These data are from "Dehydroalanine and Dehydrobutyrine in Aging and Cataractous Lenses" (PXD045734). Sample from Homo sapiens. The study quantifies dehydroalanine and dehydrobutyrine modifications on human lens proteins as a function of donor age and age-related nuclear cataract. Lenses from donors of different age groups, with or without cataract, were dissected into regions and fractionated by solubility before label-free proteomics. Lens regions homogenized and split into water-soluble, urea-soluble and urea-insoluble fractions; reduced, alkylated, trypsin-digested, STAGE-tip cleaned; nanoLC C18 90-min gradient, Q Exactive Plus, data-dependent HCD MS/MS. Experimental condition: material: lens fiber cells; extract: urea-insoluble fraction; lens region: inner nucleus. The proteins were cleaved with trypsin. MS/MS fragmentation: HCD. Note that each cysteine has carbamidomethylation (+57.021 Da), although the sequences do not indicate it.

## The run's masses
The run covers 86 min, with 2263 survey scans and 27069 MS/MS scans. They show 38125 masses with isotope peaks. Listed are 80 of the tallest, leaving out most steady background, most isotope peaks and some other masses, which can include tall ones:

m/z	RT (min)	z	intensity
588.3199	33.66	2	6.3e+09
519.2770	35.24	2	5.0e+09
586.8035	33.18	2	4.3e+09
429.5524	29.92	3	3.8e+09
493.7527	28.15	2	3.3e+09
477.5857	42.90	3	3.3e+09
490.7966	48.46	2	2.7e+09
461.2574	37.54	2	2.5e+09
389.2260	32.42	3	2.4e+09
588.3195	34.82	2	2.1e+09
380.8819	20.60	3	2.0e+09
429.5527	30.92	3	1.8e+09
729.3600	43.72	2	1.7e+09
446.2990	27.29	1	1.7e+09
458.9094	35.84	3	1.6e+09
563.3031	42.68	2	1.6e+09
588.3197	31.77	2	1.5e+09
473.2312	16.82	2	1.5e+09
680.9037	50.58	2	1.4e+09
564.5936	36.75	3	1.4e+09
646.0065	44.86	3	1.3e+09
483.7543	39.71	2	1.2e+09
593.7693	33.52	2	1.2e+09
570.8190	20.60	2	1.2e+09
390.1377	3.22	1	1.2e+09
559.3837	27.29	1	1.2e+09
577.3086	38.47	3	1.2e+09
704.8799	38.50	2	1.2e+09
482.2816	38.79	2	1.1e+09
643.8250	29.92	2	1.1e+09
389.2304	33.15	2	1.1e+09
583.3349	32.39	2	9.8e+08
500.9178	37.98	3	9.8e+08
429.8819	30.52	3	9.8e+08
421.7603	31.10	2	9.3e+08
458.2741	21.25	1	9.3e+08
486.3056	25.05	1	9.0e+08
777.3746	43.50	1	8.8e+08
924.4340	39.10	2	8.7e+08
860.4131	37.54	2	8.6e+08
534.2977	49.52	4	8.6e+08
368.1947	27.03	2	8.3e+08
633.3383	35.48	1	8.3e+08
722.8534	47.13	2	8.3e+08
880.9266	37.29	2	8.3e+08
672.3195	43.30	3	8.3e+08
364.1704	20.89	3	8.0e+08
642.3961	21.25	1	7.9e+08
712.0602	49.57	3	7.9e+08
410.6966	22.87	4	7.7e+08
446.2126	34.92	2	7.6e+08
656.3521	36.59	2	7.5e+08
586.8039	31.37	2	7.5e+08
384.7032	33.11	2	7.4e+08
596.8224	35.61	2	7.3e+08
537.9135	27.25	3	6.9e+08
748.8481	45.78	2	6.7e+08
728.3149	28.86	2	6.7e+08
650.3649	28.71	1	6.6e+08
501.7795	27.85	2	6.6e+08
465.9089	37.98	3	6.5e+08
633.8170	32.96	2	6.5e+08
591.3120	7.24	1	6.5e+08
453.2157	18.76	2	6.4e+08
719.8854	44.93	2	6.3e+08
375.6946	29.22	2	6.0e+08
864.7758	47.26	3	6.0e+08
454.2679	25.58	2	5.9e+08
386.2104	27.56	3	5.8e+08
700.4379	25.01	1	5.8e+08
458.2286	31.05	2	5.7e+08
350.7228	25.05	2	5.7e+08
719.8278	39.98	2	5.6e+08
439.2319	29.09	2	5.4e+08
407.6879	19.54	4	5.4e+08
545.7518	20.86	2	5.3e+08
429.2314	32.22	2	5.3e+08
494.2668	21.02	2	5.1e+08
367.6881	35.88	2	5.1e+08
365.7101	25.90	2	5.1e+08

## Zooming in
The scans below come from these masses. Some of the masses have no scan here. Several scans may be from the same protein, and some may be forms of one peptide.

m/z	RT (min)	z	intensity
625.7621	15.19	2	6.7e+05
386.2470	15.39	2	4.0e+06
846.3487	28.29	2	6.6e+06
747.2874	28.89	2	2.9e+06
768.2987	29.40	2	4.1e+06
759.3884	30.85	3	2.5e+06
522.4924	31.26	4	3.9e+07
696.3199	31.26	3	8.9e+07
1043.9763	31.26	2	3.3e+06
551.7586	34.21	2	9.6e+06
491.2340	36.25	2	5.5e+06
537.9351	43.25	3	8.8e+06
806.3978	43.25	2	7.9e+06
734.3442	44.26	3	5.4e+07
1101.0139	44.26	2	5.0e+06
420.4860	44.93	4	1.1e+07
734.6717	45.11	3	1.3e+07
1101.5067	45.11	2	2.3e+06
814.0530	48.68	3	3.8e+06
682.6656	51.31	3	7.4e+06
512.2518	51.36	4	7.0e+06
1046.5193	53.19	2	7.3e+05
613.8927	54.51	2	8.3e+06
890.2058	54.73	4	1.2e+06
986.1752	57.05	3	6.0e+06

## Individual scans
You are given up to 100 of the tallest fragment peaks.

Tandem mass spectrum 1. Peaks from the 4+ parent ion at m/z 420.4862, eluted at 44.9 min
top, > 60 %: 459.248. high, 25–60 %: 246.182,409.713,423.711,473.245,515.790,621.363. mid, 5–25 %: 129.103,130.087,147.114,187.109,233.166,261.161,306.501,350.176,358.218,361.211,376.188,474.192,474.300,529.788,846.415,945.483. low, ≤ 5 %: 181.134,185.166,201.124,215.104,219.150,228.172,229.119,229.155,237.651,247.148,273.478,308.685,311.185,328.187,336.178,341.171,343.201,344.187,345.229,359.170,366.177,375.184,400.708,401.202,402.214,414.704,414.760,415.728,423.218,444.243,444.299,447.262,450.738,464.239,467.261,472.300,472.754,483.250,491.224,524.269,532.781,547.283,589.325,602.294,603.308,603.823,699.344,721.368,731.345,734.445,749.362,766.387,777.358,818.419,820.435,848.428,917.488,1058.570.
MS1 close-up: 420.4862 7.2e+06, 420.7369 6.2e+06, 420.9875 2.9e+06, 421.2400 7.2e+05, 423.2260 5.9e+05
Proposed peptides:
#1 FIP(ox)RENGVYLIDVK: very low
Protein: Filamin-A (FLNA, P21333), if the peptide is right
Ion assignments: 129.103 y1-H2O, 130.087 y1-NH3, 147.114 y1, 228.172 y2-H2O, 229.155 y2-NH3, 233.166 a2, 237.651 y4²⁺, 246.182 y2, 261.161 b2, 328.187 internal IDV, 343.201 y3-H2O, 344.187 y3-NH3, 361.211 y3, 474.300 y4

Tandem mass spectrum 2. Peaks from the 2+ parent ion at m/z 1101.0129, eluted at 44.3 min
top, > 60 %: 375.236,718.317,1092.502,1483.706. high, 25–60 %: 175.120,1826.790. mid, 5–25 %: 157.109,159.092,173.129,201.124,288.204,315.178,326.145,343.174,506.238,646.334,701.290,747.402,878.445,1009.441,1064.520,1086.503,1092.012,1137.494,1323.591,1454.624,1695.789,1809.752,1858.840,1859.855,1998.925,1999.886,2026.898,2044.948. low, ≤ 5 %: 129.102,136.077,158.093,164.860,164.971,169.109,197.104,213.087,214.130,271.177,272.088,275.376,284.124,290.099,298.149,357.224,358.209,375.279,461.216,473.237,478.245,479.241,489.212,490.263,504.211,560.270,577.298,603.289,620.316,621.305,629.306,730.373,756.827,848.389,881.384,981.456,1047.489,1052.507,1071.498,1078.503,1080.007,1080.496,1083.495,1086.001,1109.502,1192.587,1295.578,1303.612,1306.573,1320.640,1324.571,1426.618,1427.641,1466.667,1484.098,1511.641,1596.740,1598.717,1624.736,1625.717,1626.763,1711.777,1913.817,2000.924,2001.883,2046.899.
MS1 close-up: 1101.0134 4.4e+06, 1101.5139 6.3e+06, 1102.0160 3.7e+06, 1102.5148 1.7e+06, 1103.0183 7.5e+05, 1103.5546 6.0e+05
Proposed peptides:
#1 RGEYPDYQQWMGLSDSIR: high
Protein: Gamma-crystallin C (CRYGC, P07315) (or a close relative)
Ion assignments: 136.077 imm. Y, 157.109 y1-H2O, 158.093 y1-NH3, 159.092 imm. W, 173.129 internal LS-CO, 175.120 y1, 197.104 b2-NH3, 201.124 internal LS, 213.087 internal PD, 214.130 b2, 271.177 y2-NH3, 272.088 internal SDS-H2O, 288.204 y2, 290.099 internal SDS, 315.178 a3, 326.145 b3-NH3, 343.174 b3, 357.224 y3-H2O, 358.209 y3-NH3, 375.236 y3, 473.237 y4-NH3, 478.245 a4, 489.212 b4-NH3, 490.263 y4, 504.211 internal PDYQ, 506.238 b4, 560.270 y5-NH3, 577.298 y5, 603.289 b5, 701.290 b6-NH3, 718.317 b6, 730.373 y7-NH3, 747.402 y7, 848.389 y14²⁺, 878.445 y8, 881.384 b7, 1009.441 b8, 1047.489 y9-NH3, 1064.520 y9, 1092.012 p-H2O²⁺, 1092.502 p-NH3²⁺, 1109.502 a9, 1137.494 b9, 1192.587 y10, 1295.578 a10, 1303.612 y11-NH3, 1320.640 y11, 1323.591 b10, 1426.618 a11, 1454.624 b11, 1466.667 y12-NH3, 1483.706 y12, 1511.641 b12, 1596.740 a13, 1598.717 y13, 1624.736 b13, 1695.789 y14, 1711.777 b14, 1809.752 b15-NH3, 1826.790 b15, 1858.840 y15, 1859.855 y15+i, 1913.817 b16, 2026.898 b17

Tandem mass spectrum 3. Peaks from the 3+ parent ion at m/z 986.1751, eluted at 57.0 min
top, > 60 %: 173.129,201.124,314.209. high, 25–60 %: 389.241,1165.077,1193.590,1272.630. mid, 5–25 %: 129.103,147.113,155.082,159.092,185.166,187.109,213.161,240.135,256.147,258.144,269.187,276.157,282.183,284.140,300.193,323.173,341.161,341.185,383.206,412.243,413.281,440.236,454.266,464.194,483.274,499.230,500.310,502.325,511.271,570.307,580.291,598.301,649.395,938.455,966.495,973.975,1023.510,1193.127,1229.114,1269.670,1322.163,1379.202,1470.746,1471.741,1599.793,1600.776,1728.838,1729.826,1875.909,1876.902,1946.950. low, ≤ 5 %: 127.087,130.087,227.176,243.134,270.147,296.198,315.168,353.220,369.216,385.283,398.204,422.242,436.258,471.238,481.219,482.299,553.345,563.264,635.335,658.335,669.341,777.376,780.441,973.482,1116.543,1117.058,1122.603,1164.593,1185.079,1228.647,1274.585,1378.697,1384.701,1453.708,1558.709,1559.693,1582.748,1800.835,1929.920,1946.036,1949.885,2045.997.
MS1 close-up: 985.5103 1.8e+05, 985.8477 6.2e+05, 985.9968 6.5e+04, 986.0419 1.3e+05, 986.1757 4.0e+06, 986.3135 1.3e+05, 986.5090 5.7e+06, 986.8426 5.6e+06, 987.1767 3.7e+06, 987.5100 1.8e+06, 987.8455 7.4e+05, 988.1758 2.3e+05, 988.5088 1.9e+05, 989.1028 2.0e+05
Proposed peptides:
#1 SIIVSAGPWVAFEQSN(deam)FRGEMFILEK: high
Protein: Beta-crystallin B1 (CRYBB1, P53674)
Ion assignments: 127.087 internal GP-CO, 129.103 y1-H2O, 130.087 y1-NH3, 147.113 y1, 155.082 internal GP, 159.092 imm. W, 173.129 a2, 185.166 internal IV-CO, 187.109 internal VS, 201.124 b2, 213.161 internal IV, 227.176 internal II, 243.134 internal LE, 256.147 internal PW-CO, 258.144 y2-H2O, 276.157 y2, 282.183 internal IVS-H2O, 284.140 internal PW, 296.198 b3-H2O, 300.193 internal IVS, 314.209 b3, 315.168 internal VSAG, 341.161 internal GPW, 385.283 a4, 389.241 y3, 413.281 b4, 482.299 b5-H2O, 500.310 b5, 502.325 y4, 635.335 y10²⁺, 649.395 y5, 780.441 y6, 938.455 y15²⁺, 966.495 y8, 973.975 y16²⁺, 1023.510 y17²⁺, 1116.543 y18²⁺, 1122.603 y9, 1165.077 y19²⁺, 1185.079 y20-NH3²⁺, 1193.590 y20²⁺, 1229.114 y21²⁺, 1269.670 y10, 1272.630 y22²⁺, 1322.163 y23²⁺, 1378.697 y24²⁺, 1379.202 y24²⁺+i, 1384.701 y11, 1453.708 y12-H2O, 1471.741 y12, 1599.793 y13, 1728.838 y14, 1729.826 y14+i, 1875.909 y15, 1876.902 y15+i, 1929.920 y16-NH3, 1946.950 y16, 2045.997 y17

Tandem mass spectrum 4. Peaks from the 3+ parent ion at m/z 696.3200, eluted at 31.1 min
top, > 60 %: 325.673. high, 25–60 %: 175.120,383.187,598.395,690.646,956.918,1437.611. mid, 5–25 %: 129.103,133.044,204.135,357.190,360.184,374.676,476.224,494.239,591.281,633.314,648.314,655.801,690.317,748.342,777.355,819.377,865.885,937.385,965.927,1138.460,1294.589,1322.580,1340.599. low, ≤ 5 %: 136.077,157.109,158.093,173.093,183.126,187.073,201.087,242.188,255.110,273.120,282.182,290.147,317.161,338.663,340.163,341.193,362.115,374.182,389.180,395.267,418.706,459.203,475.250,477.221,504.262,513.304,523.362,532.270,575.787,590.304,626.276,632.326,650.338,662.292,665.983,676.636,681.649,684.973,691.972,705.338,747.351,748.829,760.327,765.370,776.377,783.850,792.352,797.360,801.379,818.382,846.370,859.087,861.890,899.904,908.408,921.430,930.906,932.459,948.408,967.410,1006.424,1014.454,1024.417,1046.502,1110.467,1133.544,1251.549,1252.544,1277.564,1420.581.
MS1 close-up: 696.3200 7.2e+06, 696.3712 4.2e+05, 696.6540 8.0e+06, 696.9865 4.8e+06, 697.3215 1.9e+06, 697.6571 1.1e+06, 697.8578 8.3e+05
Proposed peptides:
#1 RAEFSGECSNLADRGFDR: high
Protein: Beta-crystallin B1 (CRYBB1, P53674)
Ion assignments: 133.044 imm. C(cam), 157.109 y1-H2O, 158.093 y1-NH3, 173.093 internal AE-CO, 175.120 y1, 187.073 internal GE, 201.087 internal AE, 273.120 y2-NH3, 290.147 y2, 317.161 y5-NH3²⁺, 325.673 y5²⁺, 340.163 b3-NH3, 357.190 b3, 362.115 internal CSN, 374.182 y6-H2O²⁺, 374.676 y6-NH3²⁺, 383.187 y6²⁺, 389.180 b7²⁺, 418.706 y7²⁺, 475.250 y8²⁺, 476.224 y4-H2O, 494.239 y4, 504.262 b4, 532.270 y9²⁺, 575.787 y10²⁺, 626.276 b11²⁺, 632.326 y5-H2O, 633.314 y5-NH3, 648.314 b6, 650.338 y5, 655.801 y11²⁺, 690.317 p-H2O³⁺, 690.646 p-NH3³⁺, 747.351 y6-H2O, 748.342 y6-NH3, 748.829 y13²⁺, 760.327 b7-NH3, 765.370 y6, 777.355 b7, 792.352 y14²⁺, 797.360 b14²⁺, 819.377 y7-NH3, 865.885 y15²⁺, 932.459 y8-NH3, 937.385 b8, 948.408 b17-NH3²⁺, 956.918 b17²⁺, 965.927 y17²⁺, 1024.417 b9, 1046.502 y9-NH3, 1110.467 a10, 1133.544 y10-NH3, 1138.460 b10, 1251.549 b11, 1252.544 b11+i, 1294.589 a12, 1322.580 b12, 1420.581 b13-NH3, 1437.611 b13

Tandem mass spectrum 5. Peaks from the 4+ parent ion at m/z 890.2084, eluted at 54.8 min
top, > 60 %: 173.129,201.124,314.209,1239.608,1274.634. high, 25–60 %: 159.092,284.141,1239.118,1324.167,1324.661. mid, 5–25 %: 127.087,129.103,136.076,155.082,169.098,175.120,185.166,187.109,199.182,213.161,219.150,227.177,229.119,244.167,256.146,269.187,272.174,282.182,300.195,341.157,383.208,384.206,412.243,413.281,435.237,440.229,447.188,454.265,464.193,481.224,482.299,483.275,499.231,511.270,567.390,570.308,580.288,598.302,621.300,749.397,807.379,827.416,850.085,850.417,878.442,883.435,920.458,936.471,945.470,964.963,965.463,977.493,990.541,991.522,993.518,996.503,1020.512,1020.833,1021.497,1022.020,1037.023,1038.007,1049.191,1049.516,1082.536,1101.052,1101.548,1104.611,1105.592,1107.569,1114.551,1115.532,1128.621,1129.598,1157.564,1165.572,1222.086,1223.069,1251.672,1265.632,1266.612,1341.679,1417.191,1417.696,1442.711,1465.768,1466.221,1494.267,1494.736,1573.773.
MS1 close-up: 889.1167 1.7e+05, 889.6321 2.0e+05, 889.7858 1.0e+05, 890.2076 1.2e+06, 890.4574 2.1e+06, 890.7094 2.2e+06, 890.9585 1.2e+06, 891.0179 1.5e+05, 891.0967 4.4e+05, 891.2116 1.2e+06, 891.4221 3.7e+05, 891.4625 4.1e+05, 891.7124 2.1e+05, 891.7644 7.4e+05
Against scan 3, this peptide measures about 601.30 Da heavier. Recurring here: that scan's b2, b3 and b4. Shifted by that mass, divided by the ion's charge: scan 3's y15²⁺ to 1239.118 (y20²⁺ here), y16²⁺ to 1274.634 (y21²⁺ here), y17²⁺ to 1324.167 (y22²⁺ here), y18²⁺ to 1417.191 (y23²⁺ here), y20²⁺ to 1494.267 (y25²⁺ here).
Proposed peptides:
#1 SIIVSAGPWVAFEQSNFRGEMFILEKGEYPR: high
Protein: Beta-crystallin B1 (CRYBB1, P53674)
Ion assignments: 127.087 internal GP-CO, 136.076 imm. Y, 155.082 internal GP, 159.092 imm. W, 169.098 internal VS-H2O, 173.129 a2, 175.120 y1, 185.166 internal IV-CO, 187.109 internal VS, 199.182 internal II-CO, 201.124 b2, 213.161 internal IV, 227.177 internal II, 256.146 internal PW-CO, 272.174 y2, 282.182 internal IVS-H2O, 284.141 internal PW, 300.195 internal IVS, 314.209 b3, 383.208 internal PWV, 413.281 b4, 435.237 y3, 440.229 internal GPWV, 447.188 internal GEYP, 482.299 b5-H2O, 621.300 y5, 749.397 y6, 850.085 y21³⁺, 850.417 y21³⁺+i, 878.442 y7, 936.471 y15²⁺, 977.493 y24³⁺, 991.522 y8, 993.518 y16²⁺, 996.503 y25³⁺, 1037.023 y17²⁺, 1049.191 y27³⁺, 1049.516 y27³⁺+i, 1101.052 y18²⁺, 1101.548 y18²⁺+i, 1104.611 y9, 1165.572 y19²⁺, 1239.118 y20²⁺, 1251.672 y10, 1265.632 y21-H2O²⁺, 1274.634 y21²⁺, 1324.167 y22²⁺, 1324.661 y22²⁺+i, 1417.191 y23²⁺, 1417.696 y23²⁺+i, 1494.267 y25²⁺, 1494.736 y12-NH3

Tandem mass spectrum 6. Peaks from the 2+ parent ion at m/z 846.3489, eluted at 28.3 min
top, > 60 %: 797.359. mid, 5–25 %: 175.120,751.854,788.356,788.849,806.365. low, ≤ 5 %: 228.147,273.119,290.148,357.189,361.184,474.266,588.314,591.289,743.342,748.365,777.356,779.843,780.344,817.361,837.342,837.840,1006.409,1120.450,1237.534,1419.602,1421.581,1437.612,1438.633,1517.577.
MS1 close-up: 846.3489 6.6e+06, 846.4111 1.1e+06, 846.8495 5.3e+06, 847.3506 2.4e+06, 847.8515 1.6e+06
Compared with scan 4, the neutral mass is about 395.25 Da lighter. Recurring here: scan 4's b3, b7, y1 and y2.
Proposed peptides:
#1 RAEFSGECS(ph)NLADR: high
Protein: Beta-crystallin B1 (CRYBB1, P53674)
Ion assignments: 175.120 y1, 228.147 b2, 273.119 y2-NH3, 290.148 y2, 357.189 b3, 361.184 y3, 474.266 y4, 588.314 y5, 591.289 b5, 777.356 b7, 797.359 p-H3PO4²⁺, 817.361 y7-H3PO4, 837.342 p-H2O²⁺, 837.840 p-NH3²⁺, 1006.409 b9-H3PO4, 1120.450 b10-H3PO4, 1237.534 y11-H3PO4, 1419.602 b13-H3PO4, 1437.612 y13-H3PO4, 1517.577 b13

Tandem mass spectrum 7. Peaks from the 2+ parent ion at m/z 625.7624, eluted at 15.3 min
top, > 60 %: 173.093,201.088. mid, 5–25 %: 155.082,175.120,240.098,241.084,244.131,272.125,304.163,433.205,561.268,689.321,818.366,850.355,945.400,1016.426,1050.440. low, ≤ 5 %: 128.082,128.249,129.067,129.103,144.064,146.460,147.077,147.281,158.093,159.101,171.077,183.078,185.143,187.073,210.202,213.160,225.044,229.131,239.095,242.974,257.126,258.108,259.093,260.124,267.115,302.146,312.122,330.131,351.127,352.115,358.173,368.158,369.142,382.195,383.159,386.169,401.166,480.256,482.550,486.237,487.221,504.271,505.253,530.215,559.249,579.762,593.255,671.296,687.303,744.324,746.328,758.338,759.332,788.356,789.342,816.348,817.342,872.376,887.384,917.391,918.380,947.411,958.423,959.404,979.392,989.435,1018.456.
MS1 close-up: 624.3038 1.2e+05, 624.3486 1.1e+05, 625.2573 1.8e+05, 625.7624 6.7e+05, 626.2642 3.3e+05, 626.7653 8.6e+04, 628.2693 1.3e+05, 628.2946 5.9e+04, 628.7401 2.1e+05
Proposed peptides: not identified

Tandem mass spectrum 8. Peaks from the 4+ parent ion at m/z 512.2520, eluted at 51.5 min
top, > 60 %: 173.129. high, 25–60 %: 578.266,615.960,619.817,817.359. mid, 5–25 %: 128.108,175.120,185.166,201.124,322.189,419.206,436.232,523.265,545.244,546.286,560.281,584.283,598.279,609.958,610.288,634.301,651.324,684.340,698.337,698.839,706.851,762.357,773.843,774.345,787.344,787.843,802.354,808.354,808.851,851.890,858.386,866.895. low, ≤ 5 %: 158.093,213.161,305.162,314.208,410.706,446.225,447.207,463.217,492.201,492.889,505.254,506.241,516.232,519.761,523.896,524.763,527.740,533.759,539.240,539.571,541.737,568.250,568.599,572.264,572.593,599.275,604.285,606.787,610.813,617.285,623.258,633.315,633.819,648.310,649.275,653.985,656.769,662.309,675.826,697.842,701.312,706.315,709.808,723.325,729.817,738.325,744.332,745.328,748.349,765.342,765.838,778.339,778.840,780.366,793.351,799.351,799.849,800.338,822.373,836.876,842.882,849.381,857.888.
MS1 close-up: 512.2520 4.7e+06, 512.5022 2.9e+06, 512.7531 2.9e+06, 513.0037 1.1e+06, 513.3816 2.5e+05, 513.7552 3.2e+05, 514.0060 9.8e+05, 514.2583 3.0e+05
Compared with scan 5, the neutral mass is about 1511.83 Da lighter. Shared peaks include that scan's b2, b3 and y1. Moved by the same mass, divided by the ion's charge: that scan's y22²⁺ to 568.250 (y9²⁺ here).
Proposed peptides:
#1 SIIVSAGPWVAFEQSNFR, carrying a calcium ion in place of two protons (+37.947 Da) at an undetermined site: fairly high
Protein: Beta-crystallin B1 (CRYBB1, P53674)
Ion assignments: 158.093 y1-NH3, 173.129 a2, 175.120 y1, 185.166 internal IV-CO, 201.124 b2, 213.161 internal IV, 305.162 y2-NH3, 314.208 b3, 322.189 y2, 419.206 y3-NH3, 436.232 y3, 505.254 y4-H2O, 506.241 y4-NH3, 523.265 y4, 568.250 y9²⁺, 633.315 y5-H2O, 634.301 y5-NH3, 651.324 y5, 709.808 y11²⁺, 729.817 y12-NH3²⁺, 738.325 y12²⁺, 773.843 y13²⁺, 774.345 y13²⁺+i, 808.354 y14-H2O²⁺, 808.851 y14-NH3²⁺, 817.359 y14²⁺, 857.888 y15-H2O²⁺, 858.386 y15-NH3²⁺, 866.895 y15²⁺

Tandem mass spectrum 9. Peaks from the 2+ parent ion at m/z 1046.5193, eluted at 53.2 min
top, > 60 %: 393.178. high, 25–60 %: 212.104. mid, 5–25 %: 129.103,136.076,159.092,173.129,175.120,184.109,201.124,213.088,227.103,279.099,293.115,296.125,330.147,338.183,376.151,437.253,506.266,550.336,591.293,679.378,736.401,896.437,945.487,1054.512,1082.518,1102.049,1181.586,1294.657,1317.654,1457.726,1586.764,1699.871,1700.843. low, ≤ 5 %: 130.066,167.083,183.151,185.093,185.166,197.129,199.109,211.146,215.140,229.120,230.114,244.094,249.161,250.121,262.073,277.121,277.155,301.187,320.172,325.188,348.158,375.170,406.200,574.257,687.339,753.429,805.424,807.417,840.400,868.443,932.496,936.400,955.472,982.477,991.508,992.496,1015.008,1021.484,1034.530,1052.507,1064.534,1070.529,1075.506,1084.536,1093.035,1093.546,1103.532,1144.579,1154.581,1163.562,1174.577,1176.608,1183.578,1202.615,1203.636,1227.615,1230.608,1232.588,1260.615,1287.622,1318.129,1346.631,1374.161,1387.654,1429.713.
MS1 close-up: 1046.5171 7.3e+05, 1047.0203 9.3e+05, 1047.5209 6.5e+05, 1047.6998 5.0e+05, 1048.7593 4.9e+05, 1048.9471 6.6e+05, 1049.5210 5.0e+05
Proposed peptides:
#1 SLHVLEGCWVLYELPNY: high
Protein: Gamma-crystallin C (CRYGC, P07315)
Ion assignments: 136.076 imm. Y, 159.092 imm. W, 173.129 a2, 183.151 internal LP-CO, 184.109 internal PN-CO, 201.124 b2, 211.146 internal LP, 212.104 internal PN, 249.161 internal LY-CO, 277.155 internal LY, 279.099 y2-NH3, 293.115 internal YE, 296.125 y2, 320.172 b3-H2O, 325.188 internal LPN, 338.183 b3, 375.170 y3-H2O, 376.151 y3-NH3, 393.178 y3, 406.200 internal LYE, 437.253 b4, 506.266 y4, 550.336 b5, 591.293 b10²⁺, 679.378 b6, 736.401 b7, 868.443 a8, 896.437 b8, 1054.512 a9, 1082.518 b9, 1163.562 b10-H2O, 1181.586 b10, 1294.657 b11, 1457.726 b12, 1586.764 b13, 1699.871 b14

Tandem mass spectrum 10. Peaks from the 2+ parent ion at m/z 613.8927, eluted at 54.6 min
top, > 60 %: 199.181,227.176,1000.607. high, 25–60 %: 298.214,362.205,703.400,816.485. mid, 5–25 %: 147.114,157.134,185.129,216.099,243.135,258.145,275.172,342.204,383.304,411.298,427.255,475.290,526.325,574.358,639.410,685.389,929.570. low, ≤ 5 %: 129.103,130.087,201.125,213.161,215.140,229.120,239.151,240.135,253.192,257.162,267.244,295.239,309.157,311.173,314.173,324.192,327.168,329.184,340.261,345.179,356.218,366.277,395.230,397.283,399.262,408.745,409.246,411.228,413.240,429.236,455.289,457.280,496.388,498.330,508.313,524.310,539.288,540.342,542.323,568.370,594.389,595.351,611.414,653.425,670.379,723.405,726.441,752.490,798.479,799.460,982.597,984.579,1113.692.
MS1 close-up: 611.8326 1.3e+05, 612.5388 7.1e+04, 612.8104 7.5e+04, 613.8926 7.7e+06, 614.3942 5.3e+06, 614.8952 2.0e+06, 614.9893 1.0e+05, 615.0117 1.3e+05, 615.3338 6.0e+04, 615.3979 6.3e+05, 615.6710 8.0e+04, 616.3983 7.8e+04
Proposed peptides:
#1 LIALLEVLSQK: high
Protein: Filamin-A (FLNA, P21333) (or a close relative)
Ion assignments: 129.103 y1-H2O, 130.087 y1-NH3, 147.114 y1, 157.134 internal IA-CO, 185.129 internal IA, 199.181 a2, 201.125 internal LS, 213.161 internal VL, 215.140 internal LE-CO, 216.099 internal SQ, 227.176 b2, 229.120 internal EV, 243.135 internal LE, 257.162 y2-H2O, 258.145 y2-NH3, 275.172 y2, 298.214 b3, 311.173 internal LSQ-H2O, 324.192 internal LEV-H2O, 329.184 internal LSQ, 342.204 internal LEV, 345.179 y3-NH3, 356.218 internal LLE, 362.205 y3, 383.304 a4, 408.745 y7²⁺, 411.298 b4, 427.255 internal ALLE, 429.236 internal EVLS, 455.289 internal LLEV, 457.280 y4-H2O, 475.290 y4, 574.358 y5, 653.425 b6, 685.389 y6-H2O, 703.400 y6, 752.490 b7, 798.479 y7-H2O, 799.460 y7-NH3, 816.485 y7, 929.570 y8, 982.597 y9-H2O, 1000.607 y9, 1113.692 y10

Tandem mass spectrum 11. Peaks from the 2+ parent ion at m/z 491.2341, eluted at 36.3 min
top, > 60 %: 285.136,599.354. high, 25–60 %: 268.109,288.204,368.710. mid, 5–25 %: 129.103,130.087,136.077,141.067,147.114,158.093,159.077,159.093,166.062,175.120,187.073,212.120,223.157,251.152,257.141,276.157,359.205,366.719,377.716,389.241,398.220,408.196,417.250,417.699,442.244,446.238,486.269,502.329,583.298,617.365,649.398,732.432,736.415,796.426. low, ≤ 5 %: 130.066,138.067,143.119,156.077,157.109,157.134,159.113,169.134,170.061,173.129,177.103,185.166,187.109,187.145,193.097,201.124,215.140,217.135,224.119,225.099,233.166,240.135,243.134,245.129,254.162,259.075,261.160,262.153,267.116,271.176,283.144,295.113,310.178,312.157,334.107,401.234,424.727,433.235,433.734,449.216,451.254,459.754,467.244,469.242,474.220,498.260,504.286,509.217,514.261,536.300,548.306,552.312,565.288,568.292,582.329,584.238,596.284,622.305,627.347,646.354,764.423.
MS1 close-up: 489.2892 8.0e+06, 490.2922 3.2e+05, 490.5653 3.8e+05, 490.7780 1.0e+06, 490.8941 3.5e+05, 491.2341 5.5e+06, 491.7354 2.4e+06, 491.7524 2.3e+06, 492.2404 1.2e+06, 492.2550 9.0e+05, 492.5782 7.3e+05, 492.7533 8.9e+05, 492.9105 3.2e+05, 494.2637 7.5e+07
Proposed peptides:
#1 FHLS(ph)EIR: high
Protein: Gamma-crystallin C (CRYGC, P07315)
Ion assignments: 157.109 y1-H2O, 158.093 y1-NH3, 175.120 y1, 215.140 internal EI-CO, 223.157 internal HL-CO, 243.134 internal EI, 251.152 internal HL, 257.141 a2, 271.176 y2-NH3, 285.136 b2, 288.204 y2, 368.710 y6-H3PO4²⁺, 398.220 b3, 417.250 y3, 417.699 y6²⁺, 442.244 p-H3PO4²⁺, 467.244 b4-H3PO4, 486.269 y4-H3PO4, 596.284 b5-H3PO4, 599.354 y5-H3PO4, 736.415 y6-H3PO4

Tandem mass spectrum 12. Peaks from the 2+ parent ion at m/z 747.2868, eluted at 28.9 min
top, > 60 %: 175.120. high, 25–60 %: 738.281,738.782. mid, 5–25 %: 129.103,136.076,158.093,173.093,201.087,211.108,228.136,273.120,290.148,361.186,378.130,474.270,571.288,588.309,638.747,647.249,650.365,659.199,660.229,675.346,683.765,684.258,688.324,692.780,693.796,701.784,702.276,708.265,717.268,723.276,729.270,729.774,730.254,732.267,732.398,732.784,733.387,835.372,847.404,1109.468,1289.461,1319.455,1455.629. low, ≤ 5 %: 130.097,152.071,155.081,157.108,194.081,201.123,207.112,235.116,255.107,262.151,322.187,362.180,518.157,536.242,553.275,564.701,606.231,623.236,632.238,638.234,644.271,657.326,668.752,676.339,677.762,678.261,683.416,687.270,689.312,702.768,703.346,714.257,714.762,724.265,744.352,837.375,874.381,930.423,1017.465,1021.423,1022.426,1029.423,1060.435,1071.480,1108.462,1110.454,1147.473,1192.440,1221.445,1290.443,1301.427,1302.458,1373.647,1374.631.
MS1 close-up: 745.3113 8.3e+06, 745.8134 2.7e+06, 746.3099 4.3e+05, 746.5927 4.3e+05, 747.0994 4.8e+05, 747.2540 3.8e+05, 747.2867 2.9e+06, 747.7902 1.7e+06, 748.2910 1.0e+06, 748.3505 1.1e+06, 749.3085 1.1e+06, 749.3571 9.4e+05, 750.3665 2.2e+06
Proposed peptides: unassigned

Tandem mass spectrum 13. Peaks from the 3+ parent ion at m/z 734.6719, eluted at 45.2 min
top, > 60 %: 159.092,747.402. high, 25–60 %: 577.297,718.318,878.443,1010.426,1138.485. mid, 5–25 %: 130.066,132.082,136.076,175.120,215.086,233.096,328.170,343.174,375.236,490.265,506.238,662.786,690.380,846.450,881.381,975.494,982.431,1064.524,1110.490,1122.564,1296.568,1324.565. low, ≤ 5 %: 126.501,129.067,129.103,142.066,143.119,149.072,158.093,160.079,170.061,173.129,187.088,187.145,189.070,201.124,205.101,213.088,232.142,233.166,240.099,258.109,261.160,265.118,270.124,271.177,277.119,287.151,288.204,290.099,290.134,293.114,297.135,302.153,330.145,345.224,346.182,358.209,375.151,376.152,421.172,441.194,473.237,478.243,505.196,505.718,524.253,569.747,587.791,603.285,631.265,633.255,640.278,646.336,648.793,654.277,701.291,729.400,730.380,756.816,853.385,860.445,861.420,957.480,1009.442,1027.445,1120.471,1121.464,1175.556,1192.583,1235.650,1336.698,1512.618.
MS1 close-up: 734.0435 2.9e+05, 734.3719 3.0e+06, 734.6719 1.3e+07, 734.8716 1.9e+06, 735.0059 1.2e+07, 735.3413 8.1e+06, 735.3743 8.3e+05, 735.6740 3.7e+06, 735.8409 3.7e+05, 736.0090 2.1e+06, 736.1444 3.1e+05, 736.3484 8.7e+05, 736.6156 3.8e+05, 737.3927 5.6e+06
Relative to scan 2, this peptide measures about 0.98 Da heavier. Shared peaks include scan 2's y2, y3, y4, y5, y7, y8, y9 and y10. Moved by the same mass: scan 2's b8 to 1010.426, b9 to 1138.485, b10 to 1324.565, b12 to 1512.618.
Proposed peptides:
#1 RGEYPDYQ(deam)QWMGLSDSIR: high
Protein: Gamma-crystallin C (CRYGC, P07315) (or a close relative)
Ion assignments: 136.076 imm. Y, 158.093 y1-NH3, 159.092 imm. W, 173.129 internal LS-CO, 175.120 y1, 189.070 internal MG, 201.124 internal LS, 213.088 internal PD, 258.109 internal Q(deam)Q, 265.118 internal EY-CO, 271.177 y2-NH3, 288.204 y2, 290.099 internal SDS, 293.114 internal EY, 302.153 internal MGL, 343.174 b3, 358.209 y3-NH3, 375.151 internal WMG, 375.236 y3, 376.152 internal YPD, 421.172 internal YQ(deam)Q, 441.194 b7²⁺, 473.237 y4-NH3, 478.243 a4, 490.265 y4, 505.196 internal EYPD, 505.718 b8²⁺, 506.238 b4, 524.253 y9-NH3²⁺, 569.747 b9²⁺, 577.297 y5, 587.791 y10-H2O²⁺, 633.255 internal PDYQ(deam)Q, 654.277 b10-NH3²⁺, 662.786 b10²⁺, 690.380 y6, 701.291 b6-NH3, 718.318 b6, 730.380 y7-NH3, 747.402 y7, 756.816 b12²⁺, 853.385 a7, 861.420 y8-NH3, 878.443 y8, 881.381 b7, 982.431 a8, 1010.426 b8, 1064.524 y9, 1110.490 a9, 1120.471 b9-H2O, 1121.464 b9-NH3, 1138.485 b9, 1175.556 y10-NH3, 1192.583 y10, 1296.568 a10, 1324.565 b10, 1512.618 b12

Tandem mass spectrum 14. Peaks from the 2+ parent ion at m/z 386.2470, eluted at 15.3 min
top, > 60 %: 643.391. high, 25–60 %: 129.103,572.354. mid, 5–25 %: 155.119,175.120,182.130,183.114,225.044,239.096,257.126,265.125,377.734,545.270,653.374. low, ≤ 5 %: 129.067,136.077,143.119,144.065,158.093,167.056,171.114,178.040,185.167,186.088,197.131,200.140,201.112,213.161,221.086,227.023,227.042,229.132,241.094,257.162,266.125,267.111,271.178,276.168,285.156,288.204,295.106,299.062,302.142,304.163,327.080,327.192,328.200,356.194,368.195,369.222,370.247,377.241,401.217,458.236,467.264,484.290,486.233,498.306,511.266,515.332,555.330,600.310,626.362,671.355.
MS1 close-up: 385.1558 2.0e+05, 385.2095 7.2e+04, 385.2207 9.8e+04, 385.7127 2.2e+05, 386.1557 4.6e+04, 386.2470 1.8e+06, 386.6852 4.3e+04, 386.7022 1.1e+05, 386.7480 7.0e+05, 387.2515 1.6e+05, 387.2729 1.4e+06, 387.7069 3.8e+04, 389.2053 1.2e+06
Proposed peptides:
#1 KAGQVIR: medium
Ion assignments: 129.067 internal AG, 158.093 y1-NH3, 175.120 y1, 182.130 b2-H2O, 183.114 b2-NH3, 185.167 internal VI-CO, 186.088 internal GQ, 200.140 b2, 213.161 internal VI, 257.126 internal AGQ, 257.162 b3, 271.178 y2-NH3, 285.156 internal GQV, 288.204 y2, 356.194 internal AGQV, 368.195 b4-NH3, 370.247 y3-NH3, 377.241 p-H2O²⁺, 377.734 p-NH3²⁺, 467.264 b5-NH3, 484.290 b5, 498.306 y4-NH3, 515.332 y4, 555.330 y5-NH3, 572.354 y5, 626.362 y6-NH3, 643.391 y6

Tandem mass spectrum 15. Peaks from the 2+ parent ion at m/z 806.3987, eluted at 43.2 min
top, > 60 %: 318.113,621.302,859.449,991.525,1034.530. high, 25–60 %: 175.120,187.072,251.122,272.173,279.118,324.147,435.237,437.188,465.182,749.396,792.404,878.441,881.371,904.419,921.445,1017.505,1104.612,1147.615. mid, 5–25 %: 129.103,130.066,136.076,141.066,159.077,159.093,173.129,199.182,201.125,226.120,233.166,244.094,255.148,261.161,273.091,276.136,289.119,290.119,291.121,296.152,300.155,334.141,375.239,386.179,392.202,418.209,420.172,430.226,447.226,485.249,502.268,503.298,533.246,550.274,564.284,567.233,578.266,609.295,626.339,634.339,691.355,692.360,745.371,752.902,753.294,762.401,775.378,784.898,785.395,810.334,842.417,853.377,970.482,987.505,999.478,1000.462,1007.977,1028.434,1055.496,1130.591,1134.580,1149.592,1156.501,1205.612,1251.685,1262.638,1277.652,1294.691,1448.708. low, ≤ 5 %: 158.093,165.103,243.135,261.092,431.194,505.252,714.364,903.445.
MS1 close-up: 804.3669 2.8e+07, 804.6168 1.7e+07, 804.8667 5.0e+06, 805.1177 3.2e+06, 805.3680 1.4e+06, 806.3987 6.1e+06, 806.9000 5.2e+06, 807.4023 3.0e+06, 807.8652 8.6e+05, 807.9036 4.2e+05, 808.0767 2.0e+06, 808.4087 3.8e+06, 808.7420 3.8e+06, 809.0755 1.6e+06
Against scan 5, the neutral mass is about 1946.02 Da lighter. Shared peaks include scan 5's y1, y2, y3 and y5.
Proposed peptides:
#1 GEMFILEK(carb)GEYPR: fairly high
Protein: Beta-crystallin B1 (CRYBB1, P53674)
Ion assignments: 136.076 imm. Y, 158.093 y1-NH3, 159.077 a2, 175.120 y1, 187.072 b2, 233.166 internal FI-CO, 243.135 internal LE, 251.122 internal MF-CO, 255.148 y2-NH3, 261.092 internal EM, 261.161 internal FI, 272.173 y2, 279.118 internal MF, 290.119 a3, 318.113 b3, 392.202 internal MFI, 418.209 y3-NH3, 435.237 y3, 437.188 a4, 465.182 b4, 550.274 a5, 564.284 y4, 578.266 b5, 621.302 y5, 691.355 b6, 775.378 y6-NH3, 792.404 y6, 903.445 y7-H2O, 904.419 y7-NH3, 921.445 y7, 1017.505 y8-NH3, 1034.530 y8, 1130.591 y9-NH3, 1147.615 y9, 1277.652 y10-NH3, 1294.691 y10

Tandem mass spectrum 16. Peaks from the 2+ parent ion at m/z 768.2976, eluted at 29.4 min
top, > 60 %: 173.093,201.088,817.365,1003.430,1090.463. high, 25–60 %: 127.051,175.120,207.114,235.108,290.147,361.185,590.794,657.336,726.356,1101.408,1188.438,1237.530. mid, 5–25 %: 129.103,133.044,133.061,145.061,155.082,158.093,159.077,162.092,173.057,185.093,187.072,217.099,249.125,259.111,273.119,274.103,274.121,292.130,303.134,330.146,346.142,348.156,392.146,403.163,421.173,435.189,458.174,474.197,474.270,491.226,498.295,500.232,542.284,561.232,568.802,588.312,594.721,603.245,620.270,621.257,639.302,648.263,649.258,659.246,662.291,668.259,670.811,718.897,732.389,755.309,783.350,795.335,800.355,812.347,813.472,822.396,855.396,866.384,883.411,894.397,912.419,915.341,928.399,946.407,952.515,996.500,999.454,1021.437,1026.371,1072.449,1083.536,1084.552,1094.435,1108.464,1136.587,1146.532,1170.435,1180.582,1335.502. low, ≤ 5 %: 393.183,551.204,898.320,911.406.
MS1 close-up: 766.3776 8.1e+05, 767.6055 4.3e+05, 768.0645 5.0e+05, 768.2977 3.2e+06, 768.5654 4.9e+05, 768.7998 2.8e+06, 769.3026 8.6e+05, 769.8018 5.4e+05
Relative to scan 6, the neutral mass is about 156.10 Da lighter. The peaks in common include that scan's y1, y2, y3, y4 and y5. Moved by the same mass: that scan's b3 to 201.088 (b2 here), b5 to 435.189 (b4 here), b7 to 621.257 (b6 here).
Proposed peptides:
#1 AEFSGECS(ph)NLADR: high
Protein: Beta-crystallin B1 (CRYBB1, P53674)
Ion assignments: 127.051 internal SG-H2O, 133.044 imm. C(cam), 145.061 internal SG, 158.093 y1-NH3, 159.077 internal GE-CO, 173.093 a2, 175.120 y1, 187.072 internal GE, 201.088 b2, 207.114 internal FS-CO, 217.099 internal FS-H2O, 235.108 internal FS, 273.119 y2-NH3, 274.103 internal SGE, 274.121 internal FSG-H2O, 290.147 y2, 292.130 internal FSG, 330.146 b3-H2O, 348.156 b3, 361.185 y3, 421.173 internal EFSG, 435.189 b4, 458.174 y7²⁺, 474.197 b5-H2O, 474.270 y4, 551.204 y9²⁺, 588.312 y5, 594.721 y10²⁺, 603.245 b6-H2O, 621.257 b6, 657.336 y6-H3PO4, 659.246 y11-H2O²⁺, 668.259 y11²⁺, 755.309 y6, 817.365 y7-H3PO4, 898.320 y7-NH3, 915.341 y7, 946.407 y8-H3PO4, 1003.430 y9-H3PO4, 1026.371 y8-H2O, 1090.463 y10-H3PO4, 1101.408 y9, 1170.435 y10-H2O, 1188.438 y10, 1237.530 y11-H3PO4, 1335.502 y11

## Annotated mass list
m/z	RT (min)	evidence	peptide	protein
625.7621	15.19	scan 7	no label	-
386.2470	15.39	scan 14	KAGQVIR (uncertain)	-
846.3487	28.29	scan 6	RAEFSGECS(ph)NLADR	CRYBB1
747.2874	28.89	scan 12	no label	-
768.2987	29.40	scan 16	AEFSGECS(ph)NLADR	CRYBB1
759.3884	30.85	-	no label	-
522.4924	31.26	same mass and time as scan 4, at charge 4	RAEFSGECSNLADRGFDR	CRYBB1
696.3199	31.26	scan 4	RAEFSGECSNLADRGFDR	CRYBB1
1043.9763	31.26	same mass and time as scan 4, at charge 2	RAEFSGECSNLADRGFDR	CRYBB1
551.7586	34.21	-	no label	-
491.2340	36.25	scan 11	FHLS(ph)EIR	CRYGC
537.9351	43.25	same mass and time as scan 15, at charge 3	GEMFILEK(carb)GEYPR	CRYBB1
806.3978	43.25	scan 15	GEMFILEK(carb)GEYPR	CRYBB1
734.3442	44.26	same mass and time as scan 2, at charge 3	RGEYPDYQQWMGLSDSIR	CRYGC (or a close relative)
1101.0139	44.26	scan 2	RGEYPDYQQWMGLSDSIR	CRYGC (or a close relative)
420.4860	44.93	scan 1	FIP(ox)RENGVYLIDVK (only a guess)	FLNA, if the peptide is right
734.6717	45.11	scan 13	RGEYPDYQ(deam)QWMGLSDSIR	CRYGC (or a close relative)
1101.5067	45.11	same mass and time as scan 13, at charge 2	RGEYPDYQ(deam)QWMGLSDSIR	CRYGC (or a close relative)
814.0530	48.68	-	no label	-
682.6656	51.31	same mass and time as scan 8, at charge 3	SIIVSAGPWVAFEQSNFR with a calcium ion in place of two protons (+37.947 Da) (unlocalised)	CRYBB1
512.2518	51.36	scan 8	SIIVSAGPWVAFEQSNFR, carrying a calcium ion in place of two protons (+37.947 Da) at an undetermined site	CRYBB1
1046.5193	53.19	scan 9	SLHVLEGCWVLYELPNY	CRYGC
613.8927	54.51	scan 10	LIALLEVLSQK	FLNA (or a close relative)
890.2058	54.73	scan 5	SIIVSAGPWVAFEQSNFRGEMFILEKGEYPR	CRYBB1
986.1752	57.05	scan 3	SIIVSAGPWVAFEQSN(deam)FRGEMFILEK	CRYBB1

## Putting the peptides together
- Scans 2, 9, 11 and 13: 3 peptides of Gamma-crystallin C (CRYGC, P07315). These scans cover residues 60-77 and 116-139 of its 174 residues. 1 of the peptides could also come from a close relative.
- Scans 3, 4, 5, 6, 8, 15 and 16: 7 peptides of Beta-crystallin B1 (CRYBB1, P53674). These scans cover residues 73-90 and 93-123 of its 252 residues.